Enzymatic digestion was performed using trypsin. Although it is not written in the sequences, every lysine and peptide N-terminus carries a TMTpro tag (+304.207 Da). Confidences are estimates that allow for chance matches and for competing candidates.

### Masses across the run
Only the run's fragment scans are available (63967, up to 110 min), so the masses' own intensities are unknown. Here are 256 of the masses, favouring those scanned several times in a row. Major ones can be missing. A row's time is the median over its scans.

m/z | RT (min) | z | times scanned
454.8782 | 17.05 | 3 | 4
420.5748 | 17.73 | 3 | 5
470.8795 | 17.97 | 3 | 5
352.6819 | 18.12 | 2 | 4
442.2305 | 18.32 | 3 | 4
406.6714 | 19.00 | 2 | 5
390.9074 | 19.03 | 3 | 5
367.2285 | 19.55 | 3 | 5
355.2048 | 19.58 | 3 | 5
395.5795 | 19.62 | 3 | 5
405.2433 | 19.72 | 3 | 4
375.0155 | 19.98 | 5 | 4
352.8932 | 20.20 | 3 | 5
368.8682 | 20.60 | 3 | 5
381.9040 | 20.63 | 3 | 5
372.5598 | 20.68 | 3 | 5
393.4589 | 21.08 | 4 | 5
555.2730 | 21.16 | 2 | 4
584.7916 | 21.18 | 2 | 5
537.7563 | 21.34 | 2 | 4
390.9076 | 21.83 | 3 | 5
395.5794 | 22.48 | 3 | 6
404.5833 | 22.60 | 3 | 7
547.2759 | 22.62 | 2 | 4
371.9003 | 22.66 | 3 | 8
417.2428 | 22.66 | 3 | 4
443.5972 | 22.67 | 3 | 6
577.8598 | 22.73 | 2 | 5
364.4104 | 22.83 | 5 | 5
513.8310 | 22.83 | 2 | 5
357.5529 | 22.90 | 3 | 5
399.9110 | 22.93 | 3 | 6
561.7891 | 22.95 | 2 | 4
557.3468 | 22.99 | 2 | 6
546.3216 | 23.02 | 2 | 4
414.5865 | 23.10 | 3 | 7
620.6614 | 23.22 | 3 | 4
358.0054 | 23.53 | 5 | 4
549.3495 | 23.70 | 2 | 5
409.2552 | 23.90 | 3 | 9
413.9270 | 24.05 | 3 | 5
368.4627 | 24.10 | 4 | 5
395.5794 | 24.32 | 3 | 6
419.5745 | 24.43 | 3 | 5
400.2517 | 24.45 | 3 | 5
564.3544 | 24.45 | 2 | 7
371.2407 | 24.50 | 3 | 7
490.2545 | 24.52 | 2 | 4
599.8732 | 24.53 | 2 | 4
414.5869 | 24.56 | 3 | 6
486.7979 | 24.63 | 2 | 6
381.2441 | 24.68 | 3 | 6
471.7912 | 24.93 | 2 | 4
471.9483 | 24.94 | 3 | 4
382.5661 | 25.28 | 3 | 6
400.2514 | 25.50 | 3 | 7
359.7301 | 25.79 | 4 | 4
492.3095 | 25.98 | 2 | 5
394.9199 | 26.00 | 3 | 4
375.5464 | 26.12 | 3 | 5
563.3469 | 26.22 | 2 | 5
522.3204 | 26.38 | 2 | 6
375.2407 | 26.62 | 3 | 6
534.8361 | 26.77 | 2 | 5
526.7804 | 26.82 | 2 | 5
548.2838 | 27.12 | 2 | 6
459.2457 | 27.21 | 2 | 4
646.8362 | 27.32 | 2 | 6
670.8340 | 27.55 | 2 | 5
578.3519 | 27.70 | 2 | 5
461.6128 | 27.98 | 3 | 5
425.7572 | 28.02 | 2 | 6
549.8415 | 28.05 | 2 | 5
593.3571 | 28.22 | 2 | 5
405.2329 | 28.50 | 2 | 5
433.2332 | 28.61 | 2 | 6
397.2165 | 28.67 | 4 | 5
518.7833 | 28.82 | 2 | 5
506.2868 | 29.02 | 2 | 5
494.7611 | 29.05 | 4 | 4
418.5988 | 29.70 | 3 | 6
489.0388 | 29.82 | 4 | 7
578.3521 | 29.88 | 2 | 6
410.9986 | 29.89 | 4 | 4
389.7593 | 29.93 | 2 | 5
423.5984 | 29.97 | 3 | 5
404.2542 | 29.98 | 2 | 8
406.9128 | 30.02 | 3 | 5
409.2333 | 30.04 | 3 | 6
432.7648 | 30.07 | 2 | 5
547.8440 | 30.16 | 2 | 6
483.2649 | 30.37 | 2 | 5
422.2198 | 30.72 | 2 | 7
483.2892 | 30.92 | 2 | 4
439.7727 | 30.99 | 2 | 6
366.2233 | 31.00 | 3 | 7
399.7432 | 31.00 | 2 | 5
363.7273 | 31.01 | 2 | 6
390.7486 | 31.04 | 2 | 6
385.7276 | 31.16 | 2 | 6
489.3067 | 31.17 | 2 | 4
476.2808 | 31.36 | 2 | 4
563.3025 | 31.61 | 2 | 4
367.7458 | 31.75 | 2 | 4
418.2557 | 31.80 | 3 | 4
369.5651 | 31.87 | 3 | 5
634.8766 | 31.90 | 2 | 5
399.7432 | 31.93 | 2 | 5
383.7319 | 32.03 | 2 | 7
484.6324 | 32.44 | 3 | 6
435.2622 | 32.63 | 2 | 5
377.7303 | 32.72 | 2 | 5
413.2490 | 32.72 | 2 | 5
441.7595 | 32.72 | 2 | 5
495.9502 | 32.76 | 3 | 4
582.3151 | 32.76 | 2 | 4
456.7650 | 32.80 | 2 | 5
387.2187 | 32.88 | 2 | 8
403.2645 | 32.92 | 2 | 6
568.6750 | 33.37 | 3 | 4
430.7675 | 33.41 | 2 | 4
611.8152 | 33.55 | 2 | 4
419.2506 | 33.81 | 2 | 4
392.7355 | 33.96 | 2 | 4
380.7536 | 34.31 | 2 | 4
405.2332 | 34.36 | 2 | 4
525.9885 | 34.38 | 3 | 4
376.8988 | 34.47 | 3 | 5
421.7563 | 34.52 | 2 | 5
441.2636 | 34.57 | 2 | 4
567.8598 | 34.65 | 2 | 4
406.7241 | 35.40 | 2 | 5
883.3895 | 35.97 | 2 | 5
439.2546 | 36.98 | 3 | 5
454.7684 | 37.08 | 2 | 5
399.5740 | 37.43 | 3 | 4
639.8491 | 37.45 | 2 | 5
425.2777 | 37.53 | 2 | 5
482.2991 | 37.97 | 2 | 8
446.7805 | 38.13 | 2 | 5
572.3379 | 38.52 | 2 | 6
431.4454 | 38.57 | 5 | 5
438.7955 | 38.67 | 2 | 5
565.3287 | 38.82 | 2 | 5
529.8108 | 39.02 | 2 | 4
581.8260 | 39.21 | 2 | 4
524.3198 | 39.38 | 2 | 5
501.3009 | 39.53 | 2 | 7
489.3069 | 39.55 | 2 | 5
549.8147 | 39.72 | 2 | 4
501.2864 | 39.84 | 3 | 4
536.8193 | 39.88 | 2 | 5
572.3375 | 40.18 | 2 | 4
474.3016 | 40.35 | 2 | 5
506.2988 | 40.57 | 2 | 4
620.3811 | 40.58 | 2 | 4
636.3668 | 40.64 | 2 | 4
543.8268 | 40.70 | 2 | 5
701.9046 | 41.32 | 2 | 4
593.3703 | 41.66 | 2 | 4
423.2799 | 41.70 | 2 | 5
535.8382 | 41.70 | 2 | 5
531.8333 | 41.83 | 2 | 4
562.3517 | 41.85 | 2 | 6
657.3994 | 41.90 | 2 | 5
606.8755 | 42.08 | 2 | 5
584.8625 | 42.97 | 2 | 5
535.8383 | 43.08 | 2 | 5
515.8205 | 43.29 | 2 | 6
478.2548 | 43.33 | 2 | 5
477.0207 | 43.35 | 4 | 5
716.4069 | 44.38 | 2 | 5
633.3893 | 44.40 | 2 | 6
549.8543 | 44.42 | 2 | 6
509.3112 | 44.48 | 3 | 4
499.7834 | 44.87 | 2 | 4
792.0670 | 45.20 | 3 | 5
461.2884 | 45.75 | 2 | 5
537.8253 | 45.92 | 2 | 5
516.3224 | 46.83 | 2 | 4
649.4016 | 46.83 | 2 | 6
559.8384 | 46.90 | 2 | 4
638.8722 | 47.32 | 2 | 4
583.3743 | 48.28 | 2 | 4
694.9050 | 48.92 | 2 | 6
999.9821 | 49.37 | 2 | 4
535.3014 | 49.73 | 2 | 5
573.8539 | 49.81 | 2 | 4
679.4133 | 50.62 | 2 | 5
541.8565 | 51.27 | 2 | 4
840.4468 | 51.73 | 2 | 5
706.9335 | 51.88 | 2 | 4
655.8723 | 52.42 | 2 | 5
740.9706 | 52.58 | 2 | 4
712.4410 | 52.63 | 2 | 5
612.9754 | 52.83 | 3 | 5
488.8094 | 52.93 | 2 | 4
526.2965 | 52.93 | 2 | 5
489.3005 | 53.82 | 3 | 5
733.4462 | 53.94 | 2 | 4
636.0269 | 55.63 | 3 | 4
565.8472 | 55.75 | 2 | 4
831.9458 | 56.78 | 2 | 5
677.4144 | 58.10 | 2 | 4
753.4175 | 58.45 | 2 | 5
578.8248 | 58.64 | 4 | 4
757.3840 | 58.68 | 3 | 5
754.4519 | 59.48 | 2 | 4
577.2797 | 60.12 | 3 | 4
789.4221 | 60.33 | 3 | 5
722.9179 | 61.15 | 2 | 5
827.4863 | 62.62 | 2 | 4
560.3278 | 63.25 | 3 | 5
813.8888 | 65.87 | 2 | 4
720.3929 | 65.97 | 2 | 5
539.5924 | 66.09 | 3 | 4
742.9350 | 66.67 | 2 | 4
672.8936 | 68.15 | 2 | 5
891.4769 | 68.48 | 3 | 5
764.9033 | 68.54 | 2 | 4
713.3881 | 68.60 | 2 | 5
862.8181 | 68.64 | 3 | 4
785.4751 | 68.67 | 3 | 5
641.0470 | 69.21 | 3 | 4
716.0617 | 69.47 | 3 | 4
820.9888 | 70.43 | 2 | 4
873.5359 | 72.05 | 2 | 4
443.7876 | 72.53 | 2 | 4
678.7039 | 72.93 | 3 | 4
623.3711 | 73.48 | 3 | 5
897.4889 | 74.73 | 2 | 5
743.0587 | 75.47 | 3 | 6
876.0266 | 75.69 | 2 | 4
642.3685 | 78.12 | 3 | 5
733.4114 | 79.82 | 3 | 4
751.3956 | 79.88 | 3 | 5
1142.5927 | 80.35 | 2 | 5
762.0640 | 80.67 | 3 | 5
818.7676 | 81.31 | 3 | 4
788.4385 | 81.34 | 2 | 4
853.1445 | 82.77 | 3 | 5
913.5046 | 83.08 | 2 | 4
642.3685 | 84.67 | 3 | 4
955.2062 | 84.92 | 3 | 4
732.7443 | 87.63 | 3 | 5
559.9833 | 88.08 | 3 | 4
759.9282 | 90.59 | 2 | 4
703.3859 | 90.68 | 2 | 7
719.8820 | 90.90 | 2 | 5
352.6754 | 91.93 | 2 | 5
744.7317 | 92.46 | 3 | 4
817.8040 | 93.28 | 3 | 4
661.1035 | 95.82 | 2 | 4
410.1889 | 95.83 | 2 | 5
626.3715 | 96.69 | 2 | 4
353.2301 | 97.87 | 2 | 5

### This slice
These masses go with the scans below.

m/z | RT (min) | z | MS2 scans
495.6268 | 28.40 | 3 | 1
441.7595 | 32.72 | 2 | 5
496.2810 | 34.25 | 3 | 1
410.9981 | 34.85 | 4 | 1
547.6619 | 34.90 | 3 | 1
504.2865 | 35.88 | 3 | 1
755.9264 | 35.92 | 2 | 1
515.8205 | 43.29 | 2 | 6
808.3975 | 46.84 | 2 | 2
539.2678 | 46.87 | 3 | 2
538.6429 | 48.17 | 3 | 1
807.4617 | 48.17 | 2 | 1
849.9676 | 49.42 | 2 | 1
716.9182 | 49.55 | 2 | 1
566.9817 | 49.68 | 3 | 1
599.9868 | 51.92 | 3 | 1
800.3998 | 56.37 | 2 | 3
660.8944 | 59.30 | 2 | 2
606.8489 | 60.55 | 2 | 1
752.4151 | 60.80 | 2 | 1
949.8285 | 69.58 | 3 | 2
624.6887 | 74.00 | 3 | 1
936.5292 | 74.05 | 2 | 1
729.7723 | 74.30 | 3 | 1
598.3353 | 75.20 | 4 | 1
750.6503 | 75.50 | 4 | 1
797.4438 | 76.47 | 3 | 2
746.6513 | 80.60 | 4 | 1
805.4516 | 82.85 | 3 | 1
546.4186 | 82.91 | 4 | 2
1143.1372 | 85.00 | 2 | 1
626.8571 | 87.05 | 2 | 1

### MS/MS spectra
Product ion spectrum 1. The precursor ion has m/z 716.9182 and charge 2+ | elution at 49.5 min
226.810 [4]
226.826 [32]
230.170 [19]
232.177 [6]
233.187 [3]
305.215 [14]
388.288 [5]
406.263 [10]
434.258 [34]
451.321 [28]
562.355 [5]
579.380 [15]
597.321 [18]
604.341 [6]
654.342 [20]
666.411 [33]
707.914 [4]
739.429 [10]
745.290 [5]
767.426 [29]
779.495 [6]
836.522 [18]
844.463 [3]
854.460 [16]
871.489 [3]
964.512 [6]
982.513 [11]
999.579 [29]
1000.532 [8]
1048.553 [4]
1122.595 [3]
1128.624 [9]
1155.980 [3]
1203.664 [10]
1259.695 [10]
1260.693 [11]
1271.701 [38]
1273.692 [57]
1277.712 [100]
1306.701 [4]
Interpreted peaks: {"451.321": "y1", "579.380": "y2", "666.411": "y3", "779.495": "y4", "836.522": "y5", "999.579": "y6", "434.258": "b1", "597.321": "b2", "654.342": "b3", "767.426": "b4", "854.460": "b5", "982.513": "b6", "562.355": "y2-NH3", "964.512": "b6-H2O", "406.263": "a1", "739.429": "a4", "707.914": "prec-H2O++", "305.215": "whole tag"}
Likeliest peptide: EYGLSQK (high, 99%)

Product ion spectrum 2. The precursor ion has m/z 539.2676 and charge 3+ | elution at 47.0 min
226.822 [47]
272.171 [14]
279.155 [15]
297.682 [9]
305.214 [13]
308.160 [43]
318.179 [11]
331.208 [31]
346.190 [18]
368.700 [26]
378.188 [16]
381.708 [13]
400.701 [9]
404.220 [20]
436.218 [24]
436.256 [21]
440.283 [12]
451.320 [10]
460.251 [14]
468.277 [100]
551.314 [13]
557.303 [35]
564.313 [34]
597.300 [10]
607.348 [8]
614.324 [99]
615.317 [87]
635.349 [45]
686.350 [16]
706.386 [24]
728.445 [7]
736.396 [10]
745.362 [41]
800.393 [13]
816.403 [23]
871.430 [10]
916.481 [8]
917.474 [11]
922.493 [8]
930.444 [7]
Interpreted peaks: {"331.208": "y3", "460.251": "y4", "557.303": "y5", "279.155": "y5++", "614.324": "y6", "745.362": "y7", "816.403": "y8", "930.444": "y9", "468.277": "b1", "615.317": "b2", "686.350": "b3", "800.393": "b4", "871.430": "b5", "551.314": "b2-CH4SO", "597.300": "b2-H2O", "736.396": "b4-CH4SO", "440.283": "a1", "305.214": "whole tag"}
Likeliest peptide: YM(ox)ANAMGPEGVR (high, 99%)

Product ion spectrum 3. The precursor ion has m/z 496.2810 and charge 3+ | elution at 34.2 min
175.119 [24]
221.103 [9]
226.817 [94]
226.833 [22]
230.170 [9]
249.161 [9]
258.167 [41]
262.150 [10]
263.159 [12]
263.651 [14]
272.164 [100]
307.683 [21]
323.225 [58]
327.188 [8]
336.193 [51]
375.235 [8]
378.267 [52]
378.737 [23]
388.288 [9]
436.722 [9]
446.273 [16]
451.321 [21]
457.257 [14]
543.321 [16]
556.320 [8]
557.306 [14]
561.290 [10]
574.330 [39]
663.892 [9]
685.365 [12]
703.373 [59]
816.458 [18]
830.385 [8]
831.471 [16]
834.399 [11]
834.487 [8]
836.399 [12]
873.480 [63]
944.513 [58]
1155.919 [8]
Interpreted peaks: {"175.119": "y1", "262.150": "y2", "375.235": "y3", "446.273": "y4", "574.330": "y5", "703.373": "y6", "816.458": "y7", "873.480": "y8", "944.513": "y9", "543.321": "b2", "272.164": "b2++", "307.683": "b3++", "336.193": "b4++", "457.257": "b6++", "556.320": "y5-H2O", "557.306": "y5-NH3", "685.365": "y6-H2O", "263.159": "b2-H2O++", "327.188": "b4-H2O++", "378.267": "a1"}
Likeliest peptide: THAGIEQAISR (high, 99%)

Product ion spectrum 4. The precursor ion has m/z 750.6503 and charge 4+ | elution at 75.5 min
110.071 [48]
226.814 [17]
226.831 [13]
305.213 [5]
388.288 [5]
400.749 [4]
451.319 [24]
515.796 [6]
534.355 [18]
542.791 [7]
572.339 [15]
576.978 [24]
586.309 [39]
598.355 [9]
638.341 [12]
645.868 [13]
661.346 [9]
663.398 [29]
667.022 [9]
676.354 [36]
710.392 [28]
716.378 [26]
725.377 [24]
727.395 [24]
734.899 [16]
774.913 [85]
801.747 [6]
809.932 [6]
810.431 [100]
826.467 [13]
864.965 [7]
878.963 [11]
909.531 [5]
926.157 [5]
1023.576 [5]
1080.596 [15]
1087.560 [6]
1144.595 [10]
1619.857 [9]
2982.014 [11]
Interpreted peaks: {"451.319": "y1", "598.355": "y2", "727.395": "y3", "826.467": "y4", "1144.595": "y7", "400.749": "b4++", "515.796": "b6++", "572.339": "b7++", "645.868": "b8++", "710.392": "b9++", "774.913": "b10++", "1619.857": "b11", "810.431": "b11++", "878.963": "b12++", "586.309": "b12+++", "638.341": "b14+++", "676.354": "b15+++", "725.377": "b16+++", "534.355": "y2-CH4SO", "663.398": "y3-CH4SO", "909.531": "y5-CH4SO", "1023.576": "y6-CH4SO", "1080.596": "y7-CH4SO", "110.071": "Imm-H", "305.213": "whole tag"}
Likeliest peptide: LRPETEIFEEAHVGNFVEM(ox)K (high, 99%)

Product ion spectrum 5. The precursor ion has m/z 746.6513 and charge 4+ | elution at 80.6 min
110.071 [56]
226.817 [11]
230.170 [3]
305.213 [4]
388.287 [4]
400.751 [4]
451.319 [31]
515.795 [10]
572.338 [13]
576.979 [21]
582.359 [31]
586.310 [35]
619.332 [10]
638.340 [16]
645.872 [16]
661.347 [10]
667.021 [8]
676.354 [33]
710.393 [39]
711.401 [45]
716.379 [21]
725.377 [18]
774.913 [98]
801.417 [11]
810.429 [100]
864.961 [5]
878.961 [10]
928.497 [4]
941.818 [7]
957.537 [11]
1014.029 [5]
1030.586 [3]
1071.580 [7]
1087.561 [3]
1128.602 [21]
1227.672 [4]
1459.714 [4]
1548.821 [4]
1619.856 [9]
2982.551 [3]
Compared with scan 4, this peptide measures about 16.00 Da lighter. Shared peaks include that scan's b11, b11++, b12++, b12+++, b14+++, b15+++, b16+++ and y1. Moved by the same mass: that scan's y2 to 582.359, y3 to 711.401, y7 to 1128.602.
Interpreted peaks: {"451.319": "y1", "582.359": "y2", "711.401": "y3", "957.537": "y5", "1071.580": "y6", "1128.602": "y7", "1227.672": "y8", "400.751": "b4++", "1030.586": "b6", "515.795": "b6++", "572.338": "b7++", "645.872": "b8++", "710.393": "b9++", "1548.821": "b10", "774.913": "b10++", "1619.856": "b11", "810.429": "b11++", "878.961": "b12++", "586.310": "b12+++", "928.497": "b13++", "619.332": "b13+++", "638.340": "b14+++", "1014.029": "b15++", "676.354": "b15+++", "1087.561": "b16++", "725.377": "b16+++", "801.417": "b18+++", "110.071": "Imm-H", "305.213": "whole tag"}
Likeliest peptide: LRPETEIFEEAHVGNFVEMK (high, 99%)

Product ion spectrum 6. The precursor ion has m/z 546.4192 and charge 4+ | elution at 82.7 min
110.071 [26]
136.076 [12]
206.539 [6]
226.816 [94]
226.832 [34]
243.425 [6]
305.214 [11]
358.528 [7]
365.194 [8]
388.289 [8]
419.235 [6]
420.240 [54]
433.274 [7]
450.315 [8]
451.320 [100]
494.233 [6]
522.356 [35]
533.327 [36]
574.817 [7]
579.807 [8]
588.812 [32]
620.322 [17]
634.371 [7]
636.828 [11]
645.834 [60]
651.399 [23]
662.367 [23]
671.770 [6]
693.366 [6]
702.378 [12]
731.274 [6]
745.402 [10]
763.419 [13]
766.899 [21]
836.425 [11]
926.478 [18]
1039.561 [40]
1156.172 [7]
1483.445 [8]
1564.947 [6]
Interpreted peaks: -
Likeliest peptide: unassigned
Part of the spectrum fits: DLETYLHNIEEAK (4+), giving y1 451.320, y2 522.356, b2 533.327, y3 651.399, b3 662.367, b4 763.419, b5 926.478, b6 1039.561

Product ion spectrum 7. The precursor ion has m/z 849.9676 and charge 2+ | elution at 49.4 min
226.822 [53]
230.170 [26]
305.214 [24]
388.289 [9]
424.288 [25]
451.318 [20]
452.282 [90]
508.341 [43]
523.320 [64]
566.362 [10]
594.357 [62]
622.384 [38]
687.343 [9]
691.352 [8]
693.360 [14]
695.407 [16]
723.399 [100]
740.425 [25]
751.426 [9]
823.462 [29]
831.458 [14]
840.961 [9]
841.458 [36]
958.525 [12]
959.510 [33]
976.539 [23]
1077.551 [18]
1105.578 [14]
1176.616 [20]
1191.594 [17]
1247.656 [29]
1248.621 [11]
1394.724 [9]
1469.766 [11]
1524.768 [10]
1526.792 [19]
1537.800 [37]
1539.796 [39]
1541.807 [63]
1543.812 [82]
Interpreted peaks: {"451.318": "y1", "508.341": "y2", "622.384": "y3", "751.426": "y4", "976.539": "y6", "1105.578": "y7", "1176.616": "y8", "1247.656": "y9", "452.282": "b1", "523.320": "b2", "594.357": "b3", "723.399": "b4", "1077.551": "b7", "1191.594": "b8", "1248.621": "b9", "831.458": "y5-NH3", "958.525": "y6-H2O", "959.510": "y6-NH3", "424.288": "a1", "566.362": "a3", "695.407": "a4", "840.961": "prec-H2O++", "841.458": "prec-NH3++", "305.214": "whole tag"}
Likeliest peptide: FAAEQPENGK (high, 99%)

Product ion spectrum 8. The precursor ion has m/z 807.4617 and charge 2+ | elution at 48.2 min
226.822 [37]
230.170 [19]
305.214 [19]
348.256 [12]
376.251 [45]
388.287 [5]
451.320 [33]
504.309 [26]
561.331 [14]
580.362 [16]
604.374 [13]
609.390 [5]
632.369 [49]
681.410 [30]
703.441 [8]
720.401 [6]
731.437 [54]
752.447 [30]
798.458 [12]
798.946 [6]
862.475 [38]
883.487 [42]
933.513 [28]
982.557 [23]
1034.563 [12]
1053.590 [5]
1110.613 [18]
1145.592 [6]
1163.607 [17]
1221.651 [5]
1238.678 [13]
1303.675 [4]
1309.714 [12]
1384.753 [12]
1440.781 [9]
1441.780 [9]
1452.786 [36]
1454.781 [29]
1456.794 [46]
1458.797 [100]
Interpreted peaks: {"451.320": "y1", "580.362": "y2", "681.410": "y3", "752.447": "y4", "883.487": "y5", "982.557": "y6", "1053.590": "y7", "1110.613": "y8", "1238.678": "y9", "376.251": "b1", "504.309": "b2", "561.331": "b3", "632.369": "b4", "731.437": "b5", "862.475": "b6", "933.513": "b7", "1034.563": "b8", "1163.607": "b9", "1221.651": "y9-NH3", "1145.592": "b9-H2O", "348.256": "a1", "604.374": "a4", "703.441": "a5", "798.458": "prec-H2O++", "798.946": "prec-NH3++", "305.214": "whole tag"}
Likeliest peptide: AQGAVMATEK (high, 99%)

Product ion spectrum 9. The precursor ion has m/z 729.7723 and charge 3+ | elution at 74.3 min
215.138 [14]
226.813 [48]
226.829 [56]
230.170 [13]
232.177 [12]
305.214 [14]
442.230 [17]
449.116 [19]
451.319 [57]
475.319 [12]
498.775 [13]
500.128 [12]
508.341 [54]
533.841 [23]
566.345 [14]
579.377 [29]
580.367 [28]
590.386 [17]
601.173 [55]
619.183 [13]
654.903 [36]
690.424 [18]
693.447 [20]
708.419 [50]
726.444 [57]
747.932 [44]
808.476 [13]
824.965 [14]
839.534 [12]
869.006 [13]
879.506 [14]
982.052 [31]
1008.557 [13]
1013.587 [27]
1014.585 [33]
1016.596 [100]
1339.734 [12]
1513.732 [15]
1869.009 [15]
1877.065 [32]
Interpreted peaks: {"451.319": "y1", "580.367": "y2", "693.447": "y3", "808.476": "y4", "879.506": "y5", "1008.557": "y6", "533.841": "b4++", "590.386": "b5++", "654.903": "b6++", "690.424": "b7++", "747.932": "b8++", "869.006": "b10++", "305.214": "whole tag"}
Likeliest peptide: KISEIEADLEK (high, 99%)

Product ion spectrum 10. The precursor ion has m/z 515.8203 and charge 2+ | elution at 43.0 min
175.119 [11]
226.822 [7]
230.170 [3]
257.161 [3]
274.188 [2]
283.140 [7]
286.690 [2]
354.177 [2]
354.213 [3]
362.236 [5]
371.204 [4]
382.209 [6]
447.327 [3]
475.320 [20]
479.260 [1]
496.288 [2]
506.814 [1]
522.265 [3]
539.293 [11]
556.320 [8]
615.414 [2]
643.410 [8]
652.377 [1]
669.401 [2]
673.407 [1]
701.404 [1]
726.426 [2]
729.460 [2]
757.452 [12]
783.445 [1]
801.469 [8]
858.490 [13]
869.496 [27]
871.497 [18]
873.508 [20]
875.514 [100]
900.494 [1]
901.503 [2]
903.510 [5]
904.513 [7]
Interpreted peaks: {"175.119": "y1", "274.188": "y2", "556.320": "y5", "669.401": "y6", "362.236": "b1", "475.320": "b2", "643.410": "b4", "757.452": "b5", "257.161": "y2-NH3", "371.204": "y3-NH3", "539.293": "y5-NH3", "652.377": "y6-NH3", "447.327": "a2", "615.414": "a4", "729.460": "a5", "506.814": "prec-H2O++", "283.140": "internal PAN", "382.209": "internal PANV"}
Likeliest peptide: GLPANVR (high, 99%)

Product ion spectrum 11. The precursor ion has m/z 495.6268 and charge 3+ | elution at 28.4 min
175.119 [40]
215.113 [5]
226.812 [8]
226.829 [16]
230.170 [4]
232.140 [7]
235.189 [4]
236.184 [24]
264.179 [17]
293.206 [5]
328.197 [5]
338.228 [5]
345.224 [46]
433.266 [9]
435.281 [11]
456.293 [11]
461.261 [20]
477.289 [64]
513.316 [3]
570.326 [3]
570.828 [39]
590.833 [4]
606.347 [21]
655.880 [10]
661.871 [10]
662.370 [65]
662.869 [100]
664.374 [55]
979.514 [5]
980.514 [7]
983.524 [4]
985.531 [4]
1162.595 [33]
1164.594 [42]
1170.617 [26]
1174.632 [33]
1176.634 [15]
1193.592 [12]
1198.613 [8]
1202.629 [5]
Interpreted peaks: {"175.119": "y1", "345.224": "y3", "456.293": "b3++", "513.316": "b4++", "570.828": "b5++", "606.347": "b6++", "655.880": "b7++", "328.197": "y3-NH3"}
Likeliest peptide: SSKNDAVR (high, 98%)

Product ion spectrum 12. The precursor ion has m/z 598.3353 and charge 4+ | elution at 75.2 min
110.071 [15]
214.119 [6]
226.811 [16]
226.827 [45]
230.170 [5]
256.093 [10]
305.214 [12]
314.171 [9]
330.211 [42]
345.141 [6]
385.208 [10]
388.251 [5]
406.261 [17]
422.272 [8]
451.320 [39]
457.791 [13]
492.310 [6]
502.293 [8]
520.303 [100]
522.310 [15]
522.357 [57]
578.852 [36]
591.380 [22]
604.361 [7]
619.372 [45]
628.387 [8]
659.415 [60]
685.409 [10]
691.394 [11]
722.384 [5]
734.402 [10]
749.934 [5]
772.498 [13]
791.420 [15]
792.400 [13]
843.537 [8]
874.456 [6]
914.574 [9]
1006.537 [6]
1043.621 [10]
Interpreted peaks: {"451.320": "y1", "522.357": "y2", "659.415": "y3", "330.211": "y3++", "772.498": "y4", "843.537": "y5", "422.272": "y5++", "914.574": "y6", "457.791": "y6++", "1043.621": "y7", "522.310": "y7++", "578.852": "y8++", "628.387": "y9++", "685.409": "y10++", "749.934": "y11++", "406.261": "b1", "520.303": "b2", "619.372": "b3", "734.402": "b4", "791.420": "b5", "502.293": "b2-H2O", "874.456": "b6-H2O", "492.310": "a2", "591.380": "a3", "214.119": "internal NV", "314.171": "internal LEA", "345.141": "internal TEN", "385.208": "internal LEAA", "110.071": "Imm-H", "305.214": "whole tag"}
Likeliest peptide: TNVN(deam)GTENVLEAAIHAK (high, 99%)

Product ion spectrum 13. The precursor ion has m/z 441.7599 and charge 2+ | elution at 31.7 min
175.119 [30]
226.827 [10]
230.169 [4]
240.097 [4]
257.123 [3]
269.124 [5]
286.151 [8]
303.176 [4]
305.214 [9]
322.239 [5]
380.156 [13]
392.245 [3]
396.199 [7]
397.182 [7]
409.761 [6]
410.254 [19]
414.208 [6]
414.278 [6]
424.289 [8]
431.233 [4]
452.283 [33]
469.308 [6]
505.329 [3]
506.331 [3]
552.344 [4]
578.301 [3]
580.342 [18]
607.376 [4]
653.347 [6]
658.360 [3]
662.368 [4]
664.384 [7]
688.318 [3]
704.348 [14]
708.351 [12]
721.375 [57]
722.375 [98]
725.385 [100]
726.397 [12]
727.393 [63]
Interpreted peaks: -
Likeliest peptide: none found

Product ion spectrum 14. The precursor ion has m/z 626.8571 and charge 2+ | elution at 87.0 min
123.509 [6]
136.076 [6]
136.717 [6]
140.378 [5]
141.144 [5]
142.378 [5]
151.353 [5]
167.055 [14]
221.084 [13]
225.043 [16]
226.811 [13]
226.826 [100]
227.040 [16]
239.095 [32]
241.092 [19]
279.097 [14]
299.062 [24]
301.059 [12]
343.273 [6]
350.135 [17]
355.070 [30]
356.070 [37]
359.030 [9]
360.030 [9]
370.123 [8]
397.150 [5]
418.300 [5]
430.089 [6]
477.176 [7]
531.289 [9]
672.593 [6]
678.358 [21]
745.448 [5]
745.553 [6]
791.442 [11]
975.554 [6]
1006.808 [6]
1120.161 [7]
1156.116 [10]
Interpreted peaks: -
Likeliest peptide: no confident match

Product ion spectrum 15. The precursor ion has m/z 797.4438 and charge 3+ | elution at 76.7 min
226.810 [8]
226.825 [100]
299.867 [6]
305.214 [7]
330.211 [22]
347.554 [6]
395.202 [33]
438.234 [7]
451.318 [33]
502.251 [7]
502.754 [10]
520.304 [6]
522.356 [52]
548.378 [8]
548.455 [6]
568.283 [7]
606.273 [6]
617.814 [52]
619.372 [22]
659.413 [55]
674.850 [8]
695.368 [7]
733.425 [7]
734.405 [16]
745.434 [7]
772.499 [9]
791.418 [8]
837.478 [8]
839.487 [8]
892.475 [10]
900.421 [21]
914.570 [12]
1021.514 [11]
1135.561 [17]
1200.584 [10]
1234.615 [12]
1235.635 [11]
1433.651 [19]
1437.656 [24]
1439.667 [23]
The same neutral mass as scan 12, at another charge. The peaks in common include that scan's b4, b5, y1, y2, y3, y3++, y4 and y6.
Interpreted peaks: {"451.318": "y1", "522.356": "y2", "659.413": "y3", "330.211": "y3++", "772.499": "y4", "914.570": "y6", "520.304": "b2", "619.372": "b3", "734.405": "b4", "791.418": "b5", "892.475": "b6", "1021.514": "b7", "1135.561": "b8", "1234.615": "b9", "305.214": "whole tag"}
Likeliest peptide: TNVN(deam)GTENVLEAAIHAK (high, 98%)

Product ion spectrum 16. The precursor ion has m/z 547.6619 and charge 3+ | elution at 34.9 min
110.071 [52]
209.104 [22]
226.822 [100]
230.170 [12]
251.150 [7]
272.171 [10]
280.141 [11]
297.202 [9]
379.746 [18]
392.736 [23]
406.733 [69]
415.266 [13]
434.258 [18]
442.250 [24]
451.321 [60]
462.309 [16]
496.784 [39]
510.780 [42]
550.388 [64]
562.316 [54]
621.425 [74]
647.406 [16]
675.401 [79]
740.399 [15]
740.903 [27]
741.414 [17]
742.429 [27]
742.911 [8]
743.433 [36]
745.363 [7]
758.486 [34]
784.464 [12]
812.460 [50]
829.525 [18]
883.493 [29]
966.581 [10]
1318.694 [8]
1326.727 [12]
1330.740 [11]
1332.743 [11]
Interpreted peaks: {"451.321": "y1", "550.388": "y2", "621.425": "y3", "758.486": "y4", "379.746": "y4++", "829.525": "y5", "415.266": "y5++", "966.581": "y6", "434.258": "b1", "562.316": "b2", "675.401": "b3", "812.460": "b4", "406.733": "b4++", "883.493": "b5", "442.250": "b5++", "510.780": "b6++", "647.406": "a3", "784.464": "a4", "209.104": "internal HA", "251.150": "internal IH", "280.141": "internal AHA", "110.071": "Imm-H"}
Likeliest peptide: EQIHAHAVK (high, 99%)

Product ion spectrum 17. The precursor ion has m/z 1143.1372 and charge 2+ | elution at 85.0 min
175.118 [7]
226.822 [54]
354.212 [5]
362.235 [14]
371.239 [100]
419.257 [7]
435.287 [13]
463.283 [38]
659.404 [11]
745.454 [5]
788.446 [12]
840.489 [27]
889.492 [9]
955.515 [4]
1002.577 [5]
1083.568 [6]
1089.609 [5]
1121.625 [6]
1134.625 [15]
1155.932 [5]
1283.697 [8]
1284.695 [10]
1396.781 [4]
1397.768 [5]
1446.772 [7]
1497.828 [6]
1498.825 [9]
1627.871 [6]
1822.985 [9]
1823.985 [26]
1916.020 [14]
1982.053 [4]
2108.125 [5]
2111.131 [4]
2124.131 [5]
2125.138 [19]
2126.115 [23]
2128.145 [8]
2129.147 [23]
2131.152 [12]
Interpreted peaks: {"175.118": "y1", "371.239": "y3", "840.489": "y7", "955.515": "y8", "1083.568": "y9", "1283.697": "y11", "1396.781": "y12", "1497.828": "y13", "1822.985": "y16", "362.235": "b1", "463.283": "b2", "659.404": "b4", "788.446": "b5", "889.492": "b6", "1002.577": "b7", "1089.609": "b8", "2111.131": "b17", "354.212": "y3-NH3", "435.287": "a2", "1134.625": "prec-NH3++", "1284.695": "y11 isotope", "1498.825": "y13 isotope"}
Likeliest peptide: GTPVETLSLQDLQLDPVR (high, 99%)

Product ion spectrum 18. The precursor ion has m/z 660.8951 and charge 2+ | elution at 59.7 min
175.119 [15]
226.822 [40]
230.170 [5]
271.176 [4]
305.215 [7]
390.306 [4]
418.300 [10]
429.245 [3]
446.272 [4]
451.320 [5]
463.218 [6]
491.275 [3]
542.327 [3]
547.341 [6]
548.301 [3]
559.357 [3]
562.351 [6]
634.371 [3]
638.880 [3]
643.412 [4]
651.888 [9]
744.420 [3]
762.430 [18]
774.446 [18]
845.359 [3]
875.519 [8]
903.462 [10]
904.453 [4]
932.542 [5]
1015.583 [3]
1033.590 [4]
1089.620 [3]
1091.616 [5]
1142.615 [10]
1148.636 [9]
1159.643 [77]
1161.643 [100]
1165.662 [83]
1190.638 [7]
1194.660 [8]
Interpreted peaks: {"175.119": "y1", "446.272": "y4", "559.357": "y5", "774.446": "y7", "418.300": "b1", "547.341": "b2", "634.371": "b3", "762.430": "b4", "875.519": "b5", "932.542": "b6", "1033.590": "b7", "271.176": "y2-NH3", "429.245": "y4-NH3", "542.327": "y5-NH3", "744.420": "b4-H2O", "1015.583": "b7-H2O", "390.306": "a1", "651.888": "prec-H2O++", "305.215": "whole tag"}
Likeliest peptide: LESQIGTLR (high, 98%)

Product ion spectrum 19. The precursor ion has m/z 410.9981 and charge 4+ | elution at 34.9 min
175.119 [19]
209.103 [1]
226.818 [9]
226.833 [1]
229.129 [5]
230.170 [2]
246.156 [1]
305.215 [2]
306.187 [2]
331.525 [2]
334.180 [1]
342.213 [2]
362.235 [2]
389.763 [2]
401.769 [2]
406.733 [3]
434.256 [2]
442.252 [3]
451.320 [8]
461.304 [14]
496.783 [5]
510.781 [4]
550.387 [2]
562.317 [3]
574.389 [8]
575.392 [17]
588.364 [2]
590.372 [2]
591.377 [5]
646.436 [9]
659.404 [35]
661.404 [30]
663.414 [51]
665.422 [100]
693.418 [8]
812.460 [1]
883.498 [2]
Same neutral mass as scan 16, at another charge and at about the same time. Recurring here: that scan's b2, b4, b4++, b5, b5++, b6++, y1 and y2.
Interpreted peaks: {"451.320": "y1", "550.387": "y2", "434.256": "b1", "562.317": "b2", "812.460": "b4", "406.733": "b4++", "883.498": "b5", "442.252": "b5++", "510.781": "b6++", "305.215": "whole tag"}
Likeliest peptide: EQIHAHAVK (fairly high, 90%)

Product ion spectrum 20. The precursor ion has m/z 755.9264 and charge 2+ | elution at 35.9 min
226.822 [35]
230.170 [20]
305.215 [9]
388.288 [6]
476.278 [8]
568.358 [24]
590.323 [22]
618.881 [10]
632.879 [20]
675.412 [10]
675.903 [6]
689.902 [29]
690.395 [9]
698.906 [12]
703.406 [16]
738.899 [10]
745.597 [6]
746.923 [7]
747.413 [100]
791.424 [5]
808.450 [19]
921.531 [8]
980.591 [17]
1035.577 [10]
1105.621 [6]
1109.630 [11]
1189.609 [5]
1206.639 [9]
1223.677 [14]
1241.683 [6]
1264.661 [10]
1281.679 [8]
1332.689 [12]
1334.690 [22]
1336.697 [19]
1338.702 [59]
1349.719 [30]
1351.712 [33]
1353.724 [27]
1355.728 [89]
Interpreted peaks: {"808.450": "y4", "921.531": "y5", "1035.577": "y6", "476.278": "b2", "590.323": "b3", "703.406": "b4", "568.358": "b5++", "632.879": "b6++", "689.902": "b7++", "791.424": "y4-NH3", "675.412": "a4", "746.923": "prec-H2O++", "747.413": "prec-NH3++", "305.215": "whole tag"}
Likeliest peptide: GNNLKENN (high, 99%)

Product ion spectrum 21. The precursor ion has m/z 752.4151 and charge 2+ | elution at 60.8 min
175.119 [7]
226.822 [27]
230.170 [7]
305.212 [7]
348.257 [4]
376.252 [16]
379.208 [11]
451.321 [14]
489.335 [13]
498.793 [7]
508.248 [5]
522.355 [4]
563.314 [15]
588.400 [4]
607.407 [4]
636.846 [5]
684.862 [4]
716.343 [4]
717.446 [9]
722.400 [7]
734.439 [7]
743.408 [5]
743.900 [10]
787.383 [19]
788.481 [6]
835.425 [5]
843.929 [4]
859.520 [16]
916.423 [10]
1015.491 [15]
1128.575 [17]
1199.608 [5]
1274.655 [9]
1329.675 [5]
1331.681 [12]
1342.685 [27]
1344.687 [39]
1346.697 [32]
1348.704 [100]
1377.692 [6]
Interpreted peaks: {"175.119": "y1", "379.208": "y3", "508.248": "y4", "716.343": "y6", "787.383": "y7", "916.423": "y8", "1015.491": "y9", "1128.575": "y10", "376.252": "b1", "489.335": "b2", "588.400": "b3", "717.446": "b4", "788.481": "b5", "859.520": "b6", "498.793": "b7++", "563.314": "b8++", "636.846": "b9++", "348.257": "a1", "743.408": "prec-H2O++", "743.900": "prec-NH3++", "305.212": "whole tag"}
Likeliest peptide: AIVEAAHEFGR (high, 99%)

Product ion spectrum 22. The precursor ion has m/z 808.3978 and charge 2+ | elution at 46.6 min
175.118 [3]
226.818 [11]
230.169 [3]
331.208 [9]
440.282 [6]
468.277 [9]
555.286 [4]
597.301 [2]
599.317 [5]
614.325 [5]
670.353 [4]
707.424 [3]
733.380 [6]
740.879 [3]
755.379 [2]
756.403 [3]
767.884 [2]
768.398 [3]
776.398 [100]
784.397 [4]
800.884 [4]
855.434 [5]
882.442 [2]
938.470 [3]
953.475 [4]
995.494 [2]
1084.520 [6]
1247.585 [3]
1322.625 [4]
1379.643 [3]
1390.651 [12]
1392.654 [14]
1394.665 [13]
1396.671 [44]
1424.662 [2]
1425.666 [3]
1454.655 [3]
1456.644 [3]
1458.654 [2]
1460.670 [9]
Same neutral mass as scan 2, at another charge and at about the same time. A modification may sit on another residue here, which would move the fragments between the two sites. Recurring here: scan 2's b1, y3 and y6.
Interpreted peaks: {"175.118": "y1", "331.208": "y3", "614.325": "y6", "468.277": "b1", "599.317": "b2", "670.353": "b3", "784.397": "b4", "855.434": "b5", "597.301": "y6-NH3", "768.398": "y8-CH4SO", "882.442": "y9-CH4SO", "953.475": "y10-CH4SO", "1084.520": "y11-CH4SO", "938.470": "b6-CH4SO", "995.494": "b7-CH4SO", "440.282": "a1", "756.403": "a4", "776.398": "prec-CH4SO++"}
Likeliest peptide: YMANAM(ox)GPEGVR (high, 99%)

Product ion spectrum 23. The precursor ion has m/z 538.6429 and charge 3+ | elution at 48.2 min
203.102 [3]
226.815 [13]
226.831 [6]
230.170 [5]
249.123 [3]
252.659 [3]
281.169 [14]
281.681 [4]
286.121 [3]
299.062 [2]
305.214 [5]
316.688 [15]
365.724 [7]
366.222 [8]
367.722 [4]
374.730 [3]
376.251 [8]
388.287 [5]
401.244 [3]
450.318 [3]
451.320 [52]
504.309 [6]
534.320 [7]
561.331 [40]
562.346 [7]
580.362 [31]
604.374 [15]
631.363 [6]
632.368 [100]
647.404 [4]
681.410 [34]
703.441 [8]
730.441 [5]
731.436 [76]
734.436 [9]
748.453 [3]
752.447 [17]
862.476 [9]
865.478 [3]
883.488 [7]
The same neutral mass as scan 8, at another charge and at about the same time. Shared peaks include that scan's b4, b5, b6, y1, y2, y3, y4 and y5.
Interpreted peaks: {"451.320": "y1", "580.362": "y2", "681.410": "y3", "752.447": "y4", "883.488": "y5", "376.251": "b1", "504.309": "b2", "561.331": "b3", "632.368": "b4", "731.436": "b5", "862.476": "b6", "562.346": "y2-H2O", "281.681": "y2-H2O++", "734.436": "y4-H2O", "367.722": "y4-H2O++", "865.478": "y5-H2O", "604.374": "a4", "703.441": "a5", "305.214": "whole tag"}
Likeliest peptide: AQGAVMATEK (high, 99%)

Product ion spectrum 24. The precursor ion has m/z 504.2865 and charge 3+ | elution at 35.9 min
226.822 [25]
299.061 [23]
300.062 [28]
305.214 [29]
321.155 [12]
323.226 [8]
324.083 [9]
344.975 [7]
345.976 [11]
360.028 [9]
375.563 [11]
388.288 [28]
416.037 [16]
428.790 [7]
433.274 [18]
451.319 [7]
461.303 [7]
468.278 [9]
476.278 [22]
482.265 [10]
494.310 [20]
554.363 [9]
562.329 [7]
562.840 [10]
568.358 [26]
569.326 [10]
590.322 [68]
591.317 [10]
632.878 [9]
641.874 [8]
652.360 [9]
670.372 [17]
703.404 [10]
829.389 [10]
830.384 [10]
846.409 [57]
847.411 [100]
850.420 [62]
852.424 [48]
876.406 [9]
The same neutral mass as scan 20, at another charge and at about the same time. Recurring here: scan 20's b2, b3, b4, b5++ and b6++.
Interpreted peaks: {"476.278": "b2", "590.322": "b3", "703.404": "b4", "568.358": "b5++", "632.878": "b6++", "562.329": "a3", "305.214": "whole tag"}
Likeliest peptide: GNNLKENN (fairly high, 95%)

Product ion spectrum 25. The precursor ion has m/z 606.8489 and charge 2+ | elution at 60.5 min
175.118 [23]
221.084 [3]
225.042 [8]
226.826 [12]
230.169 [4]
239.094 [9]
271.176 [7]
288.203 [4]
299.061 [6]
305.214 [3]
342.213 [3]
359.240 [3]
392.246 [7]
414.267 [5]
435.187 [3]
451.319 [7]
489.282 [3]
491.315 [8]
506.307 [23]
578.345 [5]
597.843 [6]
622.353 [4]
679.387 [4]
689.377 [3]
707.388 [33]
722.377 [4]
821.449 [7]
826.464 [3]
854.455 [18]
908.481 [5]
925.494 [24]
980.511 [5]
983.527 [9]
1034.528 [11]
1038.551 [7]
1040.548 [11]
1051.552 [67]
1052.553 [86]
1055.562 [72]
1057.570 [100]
Interpreted peaks: {"175.118": "y1", "288.203": "y2", "359.240": "y3", "506.307": "y4", "722.377": "y6", "821.449": "y7", "392.246": "b1", "491.315": "b2", "578.345": "b3", "707.388": "b4", "854.455": "b5", "925.494": "b6", "271.176": "y2-NH3", "342.213": "y3-NH3", "489.282": "y4-NH3", "689.377": "b4-H2O", "826.464": "a5", "597.843": "prec-H2O++", "435.187": "internal SEFA", "305.214": "whole tag"}
Likeliest peptide: SVSEFALR (high, 99%)

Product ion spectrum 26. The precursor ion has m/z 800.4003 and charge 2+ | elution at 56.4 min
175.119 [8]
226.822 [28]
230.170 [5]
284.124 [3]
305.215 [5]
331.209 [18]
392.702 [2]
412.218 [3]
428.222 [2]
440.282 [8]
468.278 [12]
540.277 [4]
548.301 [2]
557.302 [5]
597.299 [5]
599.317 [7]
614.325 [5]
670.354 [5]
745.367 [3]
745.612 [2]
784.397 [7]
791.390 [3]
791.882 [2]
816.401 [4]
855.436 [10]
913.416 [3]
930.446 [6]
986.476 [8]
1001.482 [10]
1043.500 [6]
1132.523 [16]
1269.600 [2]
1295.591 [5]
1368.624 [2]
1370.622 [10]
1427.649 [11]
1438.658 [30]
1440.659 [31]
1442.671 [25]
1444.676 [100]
Relative to scan 2, the neutral mass is about 15.99 Da lighter. The peaks in common include that scan's b1, y3, y5, y6, y7, y8 and y9. Moved by the same mass: scan 2's b2 to 599.317, b3 to 670.354, b4 to 784.397, b5 to 855.436.
Interpreted peaks: {"175.119": "y1", "331.209": "y3", "557.302": "y5", "614.325": "y6", "745.367": "y7", "816.401": "y8", "930.446": "y9", "1001.482": "y10", "1132.523": "y11", "468.278": "b1", "599.317": "b2", "670.354": "b3", "784.397": "b4", "855.436": "b5", "986.476": "b6", "1043.500": "b7", "1269.600": "b9", "540.277": "y5-NH3", "597.299": "y6-NH3", "913.416": "y9-NH3", "440.282": "a1", "791.390": "prec-H2O++", "791.882": "prec-NH3++", "284.124": "internal GPE", "305.215": "whole tag"}
Likeliest peptide: YMANAMGPEGVR (high, 99%)

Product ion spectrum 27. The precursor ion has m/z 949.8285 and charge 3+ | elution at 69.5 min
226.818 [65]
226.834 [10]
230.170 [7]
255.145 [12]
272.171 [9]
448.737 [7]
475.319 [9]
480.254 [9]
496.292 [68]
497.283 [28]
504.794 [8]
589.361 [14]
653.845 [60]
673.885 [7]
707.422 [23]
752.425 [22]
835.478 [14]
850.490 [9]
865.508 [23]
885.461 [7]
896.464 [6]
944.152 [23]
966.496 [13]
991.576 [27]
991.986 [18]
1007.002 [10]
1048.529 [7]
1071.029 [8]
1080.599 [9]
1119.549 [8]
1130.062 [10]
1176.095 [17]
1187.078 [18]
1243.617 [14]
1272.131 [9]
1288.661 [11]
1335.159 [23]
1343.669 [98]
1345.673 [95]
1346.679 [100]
Interpreted peaks: {"272.171": "y2", "497.283": "y5", "707.422": "y7", "835.478": "y8", "991.576": "y9", "496.292": "y9++", "653.845": "y12++", "991.986": "y18++", "1048.529": "y19++", "1130.062": "y20++", "1187.078": "y21++", "1243.617": "y22++", "475.319": "b2", "589.361": "b3", "752.425": "b4", "865.508": "b5", "1080.599": "b7", "1007.002": "b15++", "1071.029": "b16++", "1119.549": "b17++", "1176.095": "b18++", "1288.661": "b21++", "255.145": "y2-NH3", "480.254": "y5-NH3", "944.152": "prec-NH3+++"}
Likeliest peptide: GLNYISQAQFDEADRQPLPGAPR (high, 99%)

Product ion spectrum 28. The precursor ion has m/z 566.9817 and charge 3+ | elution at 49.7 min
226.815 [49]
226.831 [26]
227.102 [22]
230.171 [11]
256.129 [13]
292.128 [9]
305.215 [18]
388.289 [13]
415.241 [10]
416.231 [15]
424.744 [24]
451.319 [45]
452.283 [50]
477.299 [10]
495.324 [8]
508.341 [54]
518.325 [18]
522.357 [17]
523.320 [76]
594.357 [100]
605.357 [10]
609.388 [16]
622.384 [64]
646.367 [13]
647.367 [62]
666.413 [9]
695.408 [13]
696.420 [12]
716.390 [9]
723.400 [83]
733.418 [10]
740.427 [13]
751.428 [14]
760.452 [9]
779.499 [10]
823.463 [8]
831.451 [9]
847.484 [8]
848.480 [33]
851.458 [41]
The same neutral mass as scan 7, at another charge and at about the same time. Shared peaks include scan 7's b1, b2, b3, b4, y1, y2, y3 and y4.
Interpreted peaks: {"451.319": "y1", "508.341": "y2", "622.384": "y3", "751.428": "y4", "848.480": "y5", "424.744": "y5++", "452.283": "b1", "523.320": "b2", "594.357": "b3", "723.400": "b4", "851.458": "b5", "605.357": "y3-NH3", "733.418": "y4-H2O", "831.451": "y5-NH3", "416.231": "y5-NH3++", "495.324": "a2", "695.408": "a4", "823.463": "a5", "227.102": "internal PE", "305.215": "whole tag"}
Likeliest peptide: FAAEQPENGK (high, 99%)
Probable co-eluting peptide: VNEISSASSAK (3+), giving b2 518.325, y2 522.357, y3 609.388, b3 647.367, y4 696.420, b4 760.452, b5 847.484

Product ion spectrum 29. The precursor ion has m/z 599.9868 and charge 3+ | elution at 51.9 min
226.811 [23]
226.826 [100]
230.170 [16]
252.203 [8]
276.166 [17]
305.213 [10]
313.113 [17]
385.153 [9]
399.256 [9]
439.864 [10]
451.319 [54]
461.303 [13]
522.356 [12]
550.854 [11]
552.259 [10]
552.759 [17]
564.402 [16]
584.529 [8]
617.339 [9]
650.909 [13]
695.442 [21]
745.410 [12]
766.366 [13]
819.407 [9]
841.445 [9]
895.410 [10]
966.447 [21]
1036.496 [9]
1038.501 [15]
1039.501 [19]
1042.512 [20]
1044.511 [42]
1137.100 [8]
Interpreted peaks: {"451.319": "y1", "564.402": "y2", "695.442": "y3", "766.366": "b5", "895.410": "b6", "966.447": "b7", "552.259": "b8++", "305.213": "whole tag"}
Likeliest peptide: SMGADEAHMIK (high, 99%)

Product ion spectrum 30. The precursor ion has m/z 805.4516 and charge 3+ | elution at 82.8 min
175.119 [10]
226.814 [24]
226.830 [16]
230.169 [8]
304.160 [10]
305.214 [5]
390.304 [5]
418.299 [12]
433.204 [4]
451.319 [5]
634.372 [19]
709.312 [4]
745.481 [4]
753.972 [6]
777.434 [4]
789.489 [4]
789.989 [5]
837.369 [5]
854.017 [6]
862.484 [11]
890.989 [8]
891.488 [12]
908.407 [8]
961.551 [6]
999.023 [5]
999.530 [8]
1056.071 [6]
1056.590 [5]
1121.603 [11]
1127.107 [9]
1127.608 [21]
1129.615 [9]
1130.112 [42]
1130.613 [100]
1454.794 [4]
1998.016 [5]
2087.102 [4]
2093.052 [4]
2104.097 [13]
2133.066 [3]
Interpreted peaks: {"175.119": "y1", "304.160": "y2", "433.204": "y3", "709.312": "y5", "837.369": "y6", "908.407": "y7", "890.989": "y12++", "999.023": "y14++", "418.299": "b1", "634.372": "b3", "862.484": "b5", "961.551": "b6", "753.972": "b8++", "789.489": "b9++", "390.304": "a1", "305.214": "whole tag", "789.989": "b9++ isotope", "891.488": "y12++ isotope", "999.530": "y14++ isotope"}
Likeliest peptide: ITDVEVLKAQFEEER (high, 99%)

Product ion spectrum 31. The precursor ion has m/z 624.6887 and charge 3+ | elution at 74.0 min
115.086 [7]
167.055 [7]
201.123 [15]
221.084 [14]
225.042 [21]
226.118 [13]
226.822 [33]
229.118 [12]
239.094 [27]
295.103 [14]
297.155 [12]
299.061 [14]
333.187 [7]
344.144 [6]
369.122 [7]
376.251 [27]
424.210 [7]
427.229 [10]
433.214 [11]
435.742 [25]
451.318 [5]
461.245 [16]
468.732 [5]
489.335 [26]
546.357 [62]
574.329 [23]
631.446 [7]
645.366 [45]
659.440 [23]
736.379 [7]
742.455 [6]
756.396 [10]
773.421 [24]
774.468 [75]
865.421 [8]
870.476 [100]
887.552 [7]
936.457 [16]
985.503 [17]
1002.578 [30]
Interpreted peaks: {"333.187": "y3", "461.245": "y4", "574.329": "y5", "645.366": "y6", "773.421": "y7", "870.476": "y8", "435.742": "y8++", "985.503": "y9", "376.251": "b1", "489.335": "b2", "546.357": "b3", "659.440": "b4", "774.468": "b5", "887.552": "b6", "1002.578": "b7", "756.396": "y7-NH3", "427.229": "y8-NH3++", "631.446": "a4", "201.123": "internal ID-CO", "226.118": "internal PQ", "229.118": "internal ID", "297.155": "internal PQA", "344.144": "internal DID"}
Likeliest peptide: AIGIDIDPQAIQASR (high, 99%)

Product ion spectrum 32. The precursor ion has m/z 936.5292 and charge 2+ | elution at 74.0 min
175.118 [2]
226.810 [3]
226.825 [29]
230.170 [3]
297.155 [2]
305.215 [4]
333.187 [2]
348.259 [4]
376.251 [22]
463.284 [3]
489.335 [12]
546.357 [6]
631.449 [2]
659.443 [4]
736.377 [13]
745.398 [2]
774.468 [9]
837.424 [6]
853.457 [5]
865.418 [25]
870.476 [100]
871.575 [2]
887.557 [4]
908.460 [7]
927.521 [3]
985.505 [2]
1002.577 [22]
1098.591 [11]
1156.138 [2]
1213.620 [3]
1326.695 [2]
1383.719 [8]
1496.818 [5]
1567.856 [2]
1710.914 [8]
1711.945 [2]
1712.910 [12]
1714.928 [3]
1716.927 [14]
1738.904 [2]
Same neutral mass as scan 31, in a different charge state and at about the same time. Shared peaks include scan 31's b3, b4, b5, b6, b7, y3, y8 and y9.
Interpreted peaks: {"175.118": "y1", "333.187": "y3", "870.476": "y8", "985.505": "y9", "1098.591": "y10", "1213.620": "y11", "1326.695": "y12", "1383.719": "y13", "1496.818": "y14", "376.251": "b1", "489.335": "b2", "546.357": "b3", "659.443": "b4", "774.468": "b5", "887.557": "b6", "1002.577": "b7", "853.457": "y8-NH3", "348.259": "a1", "631.449": "a4", "927.521": "prec-H2O++", "297.155": "internal PQA", "305.215": "whole tag"}
Likeliest peptide: AIGIDIDPQAIQASR (high, 99%)

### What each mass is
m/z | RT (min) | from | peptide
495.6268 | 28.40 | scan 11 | SSKNDAVR
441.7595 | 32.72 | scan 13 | unlabelled
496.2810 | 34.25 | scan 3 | THAGIEQAISR
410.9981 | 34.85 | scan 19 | EQIHAHAVK
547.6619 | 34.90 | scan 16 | EQIHAHAVK
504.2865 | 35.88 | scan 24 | GNNLKENN
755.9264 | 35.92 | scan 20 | GNNLKENN
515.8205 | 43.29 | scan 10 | GLPANVR
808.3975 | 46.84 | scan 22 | YMANAM(ox)GPEGVR
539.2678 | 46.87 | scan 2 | YM(ox)ANAMGPEGVR
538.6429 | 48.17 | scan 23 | AQGAVMATEK
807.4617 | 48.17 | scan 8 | AQGAVMATEK
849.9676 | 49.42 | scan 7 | FAAEQPENGK
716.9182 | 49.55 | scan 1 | EYGLSQK
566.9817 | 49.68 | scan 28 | FAAEQPENGK
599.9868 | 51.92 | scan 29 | SMGADEAHMIK
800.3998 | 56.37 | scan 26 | YMANAMGPEGVR
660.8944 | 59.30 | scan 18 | LESQIGTLR
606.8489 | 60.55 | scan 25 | SVSEFALR
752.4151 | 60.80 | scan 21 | AIVEAAHEFGR
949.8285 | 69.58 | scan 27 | GLNYISQAQFDEADRQPLPGAPR
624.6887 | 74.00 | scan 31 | AIGIDIDPQAIQASR
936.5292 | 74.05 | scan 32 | AIGIDIDPQAIQASR
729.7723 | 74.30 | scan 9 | KISEIEADLEK
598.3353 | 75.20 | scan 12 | TNVN(deam)GTENVLEAAIHAK
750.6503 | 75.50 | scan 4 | LRPETEIFEEAHVGNFVEM(ox)K
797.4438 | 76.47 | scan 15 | TNVN(deam)GTENVLEAAIHAK
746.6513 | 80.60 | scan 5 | LRPETEIFEEAHVGNFVEMK
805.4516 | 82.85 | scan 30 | ITDVEVLKAQFEEER
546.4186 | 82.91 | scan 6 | unlabelled
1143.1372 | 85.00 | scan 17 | GTPVETLSLQDLQLDPVR
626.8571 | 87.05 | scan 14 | unlabelled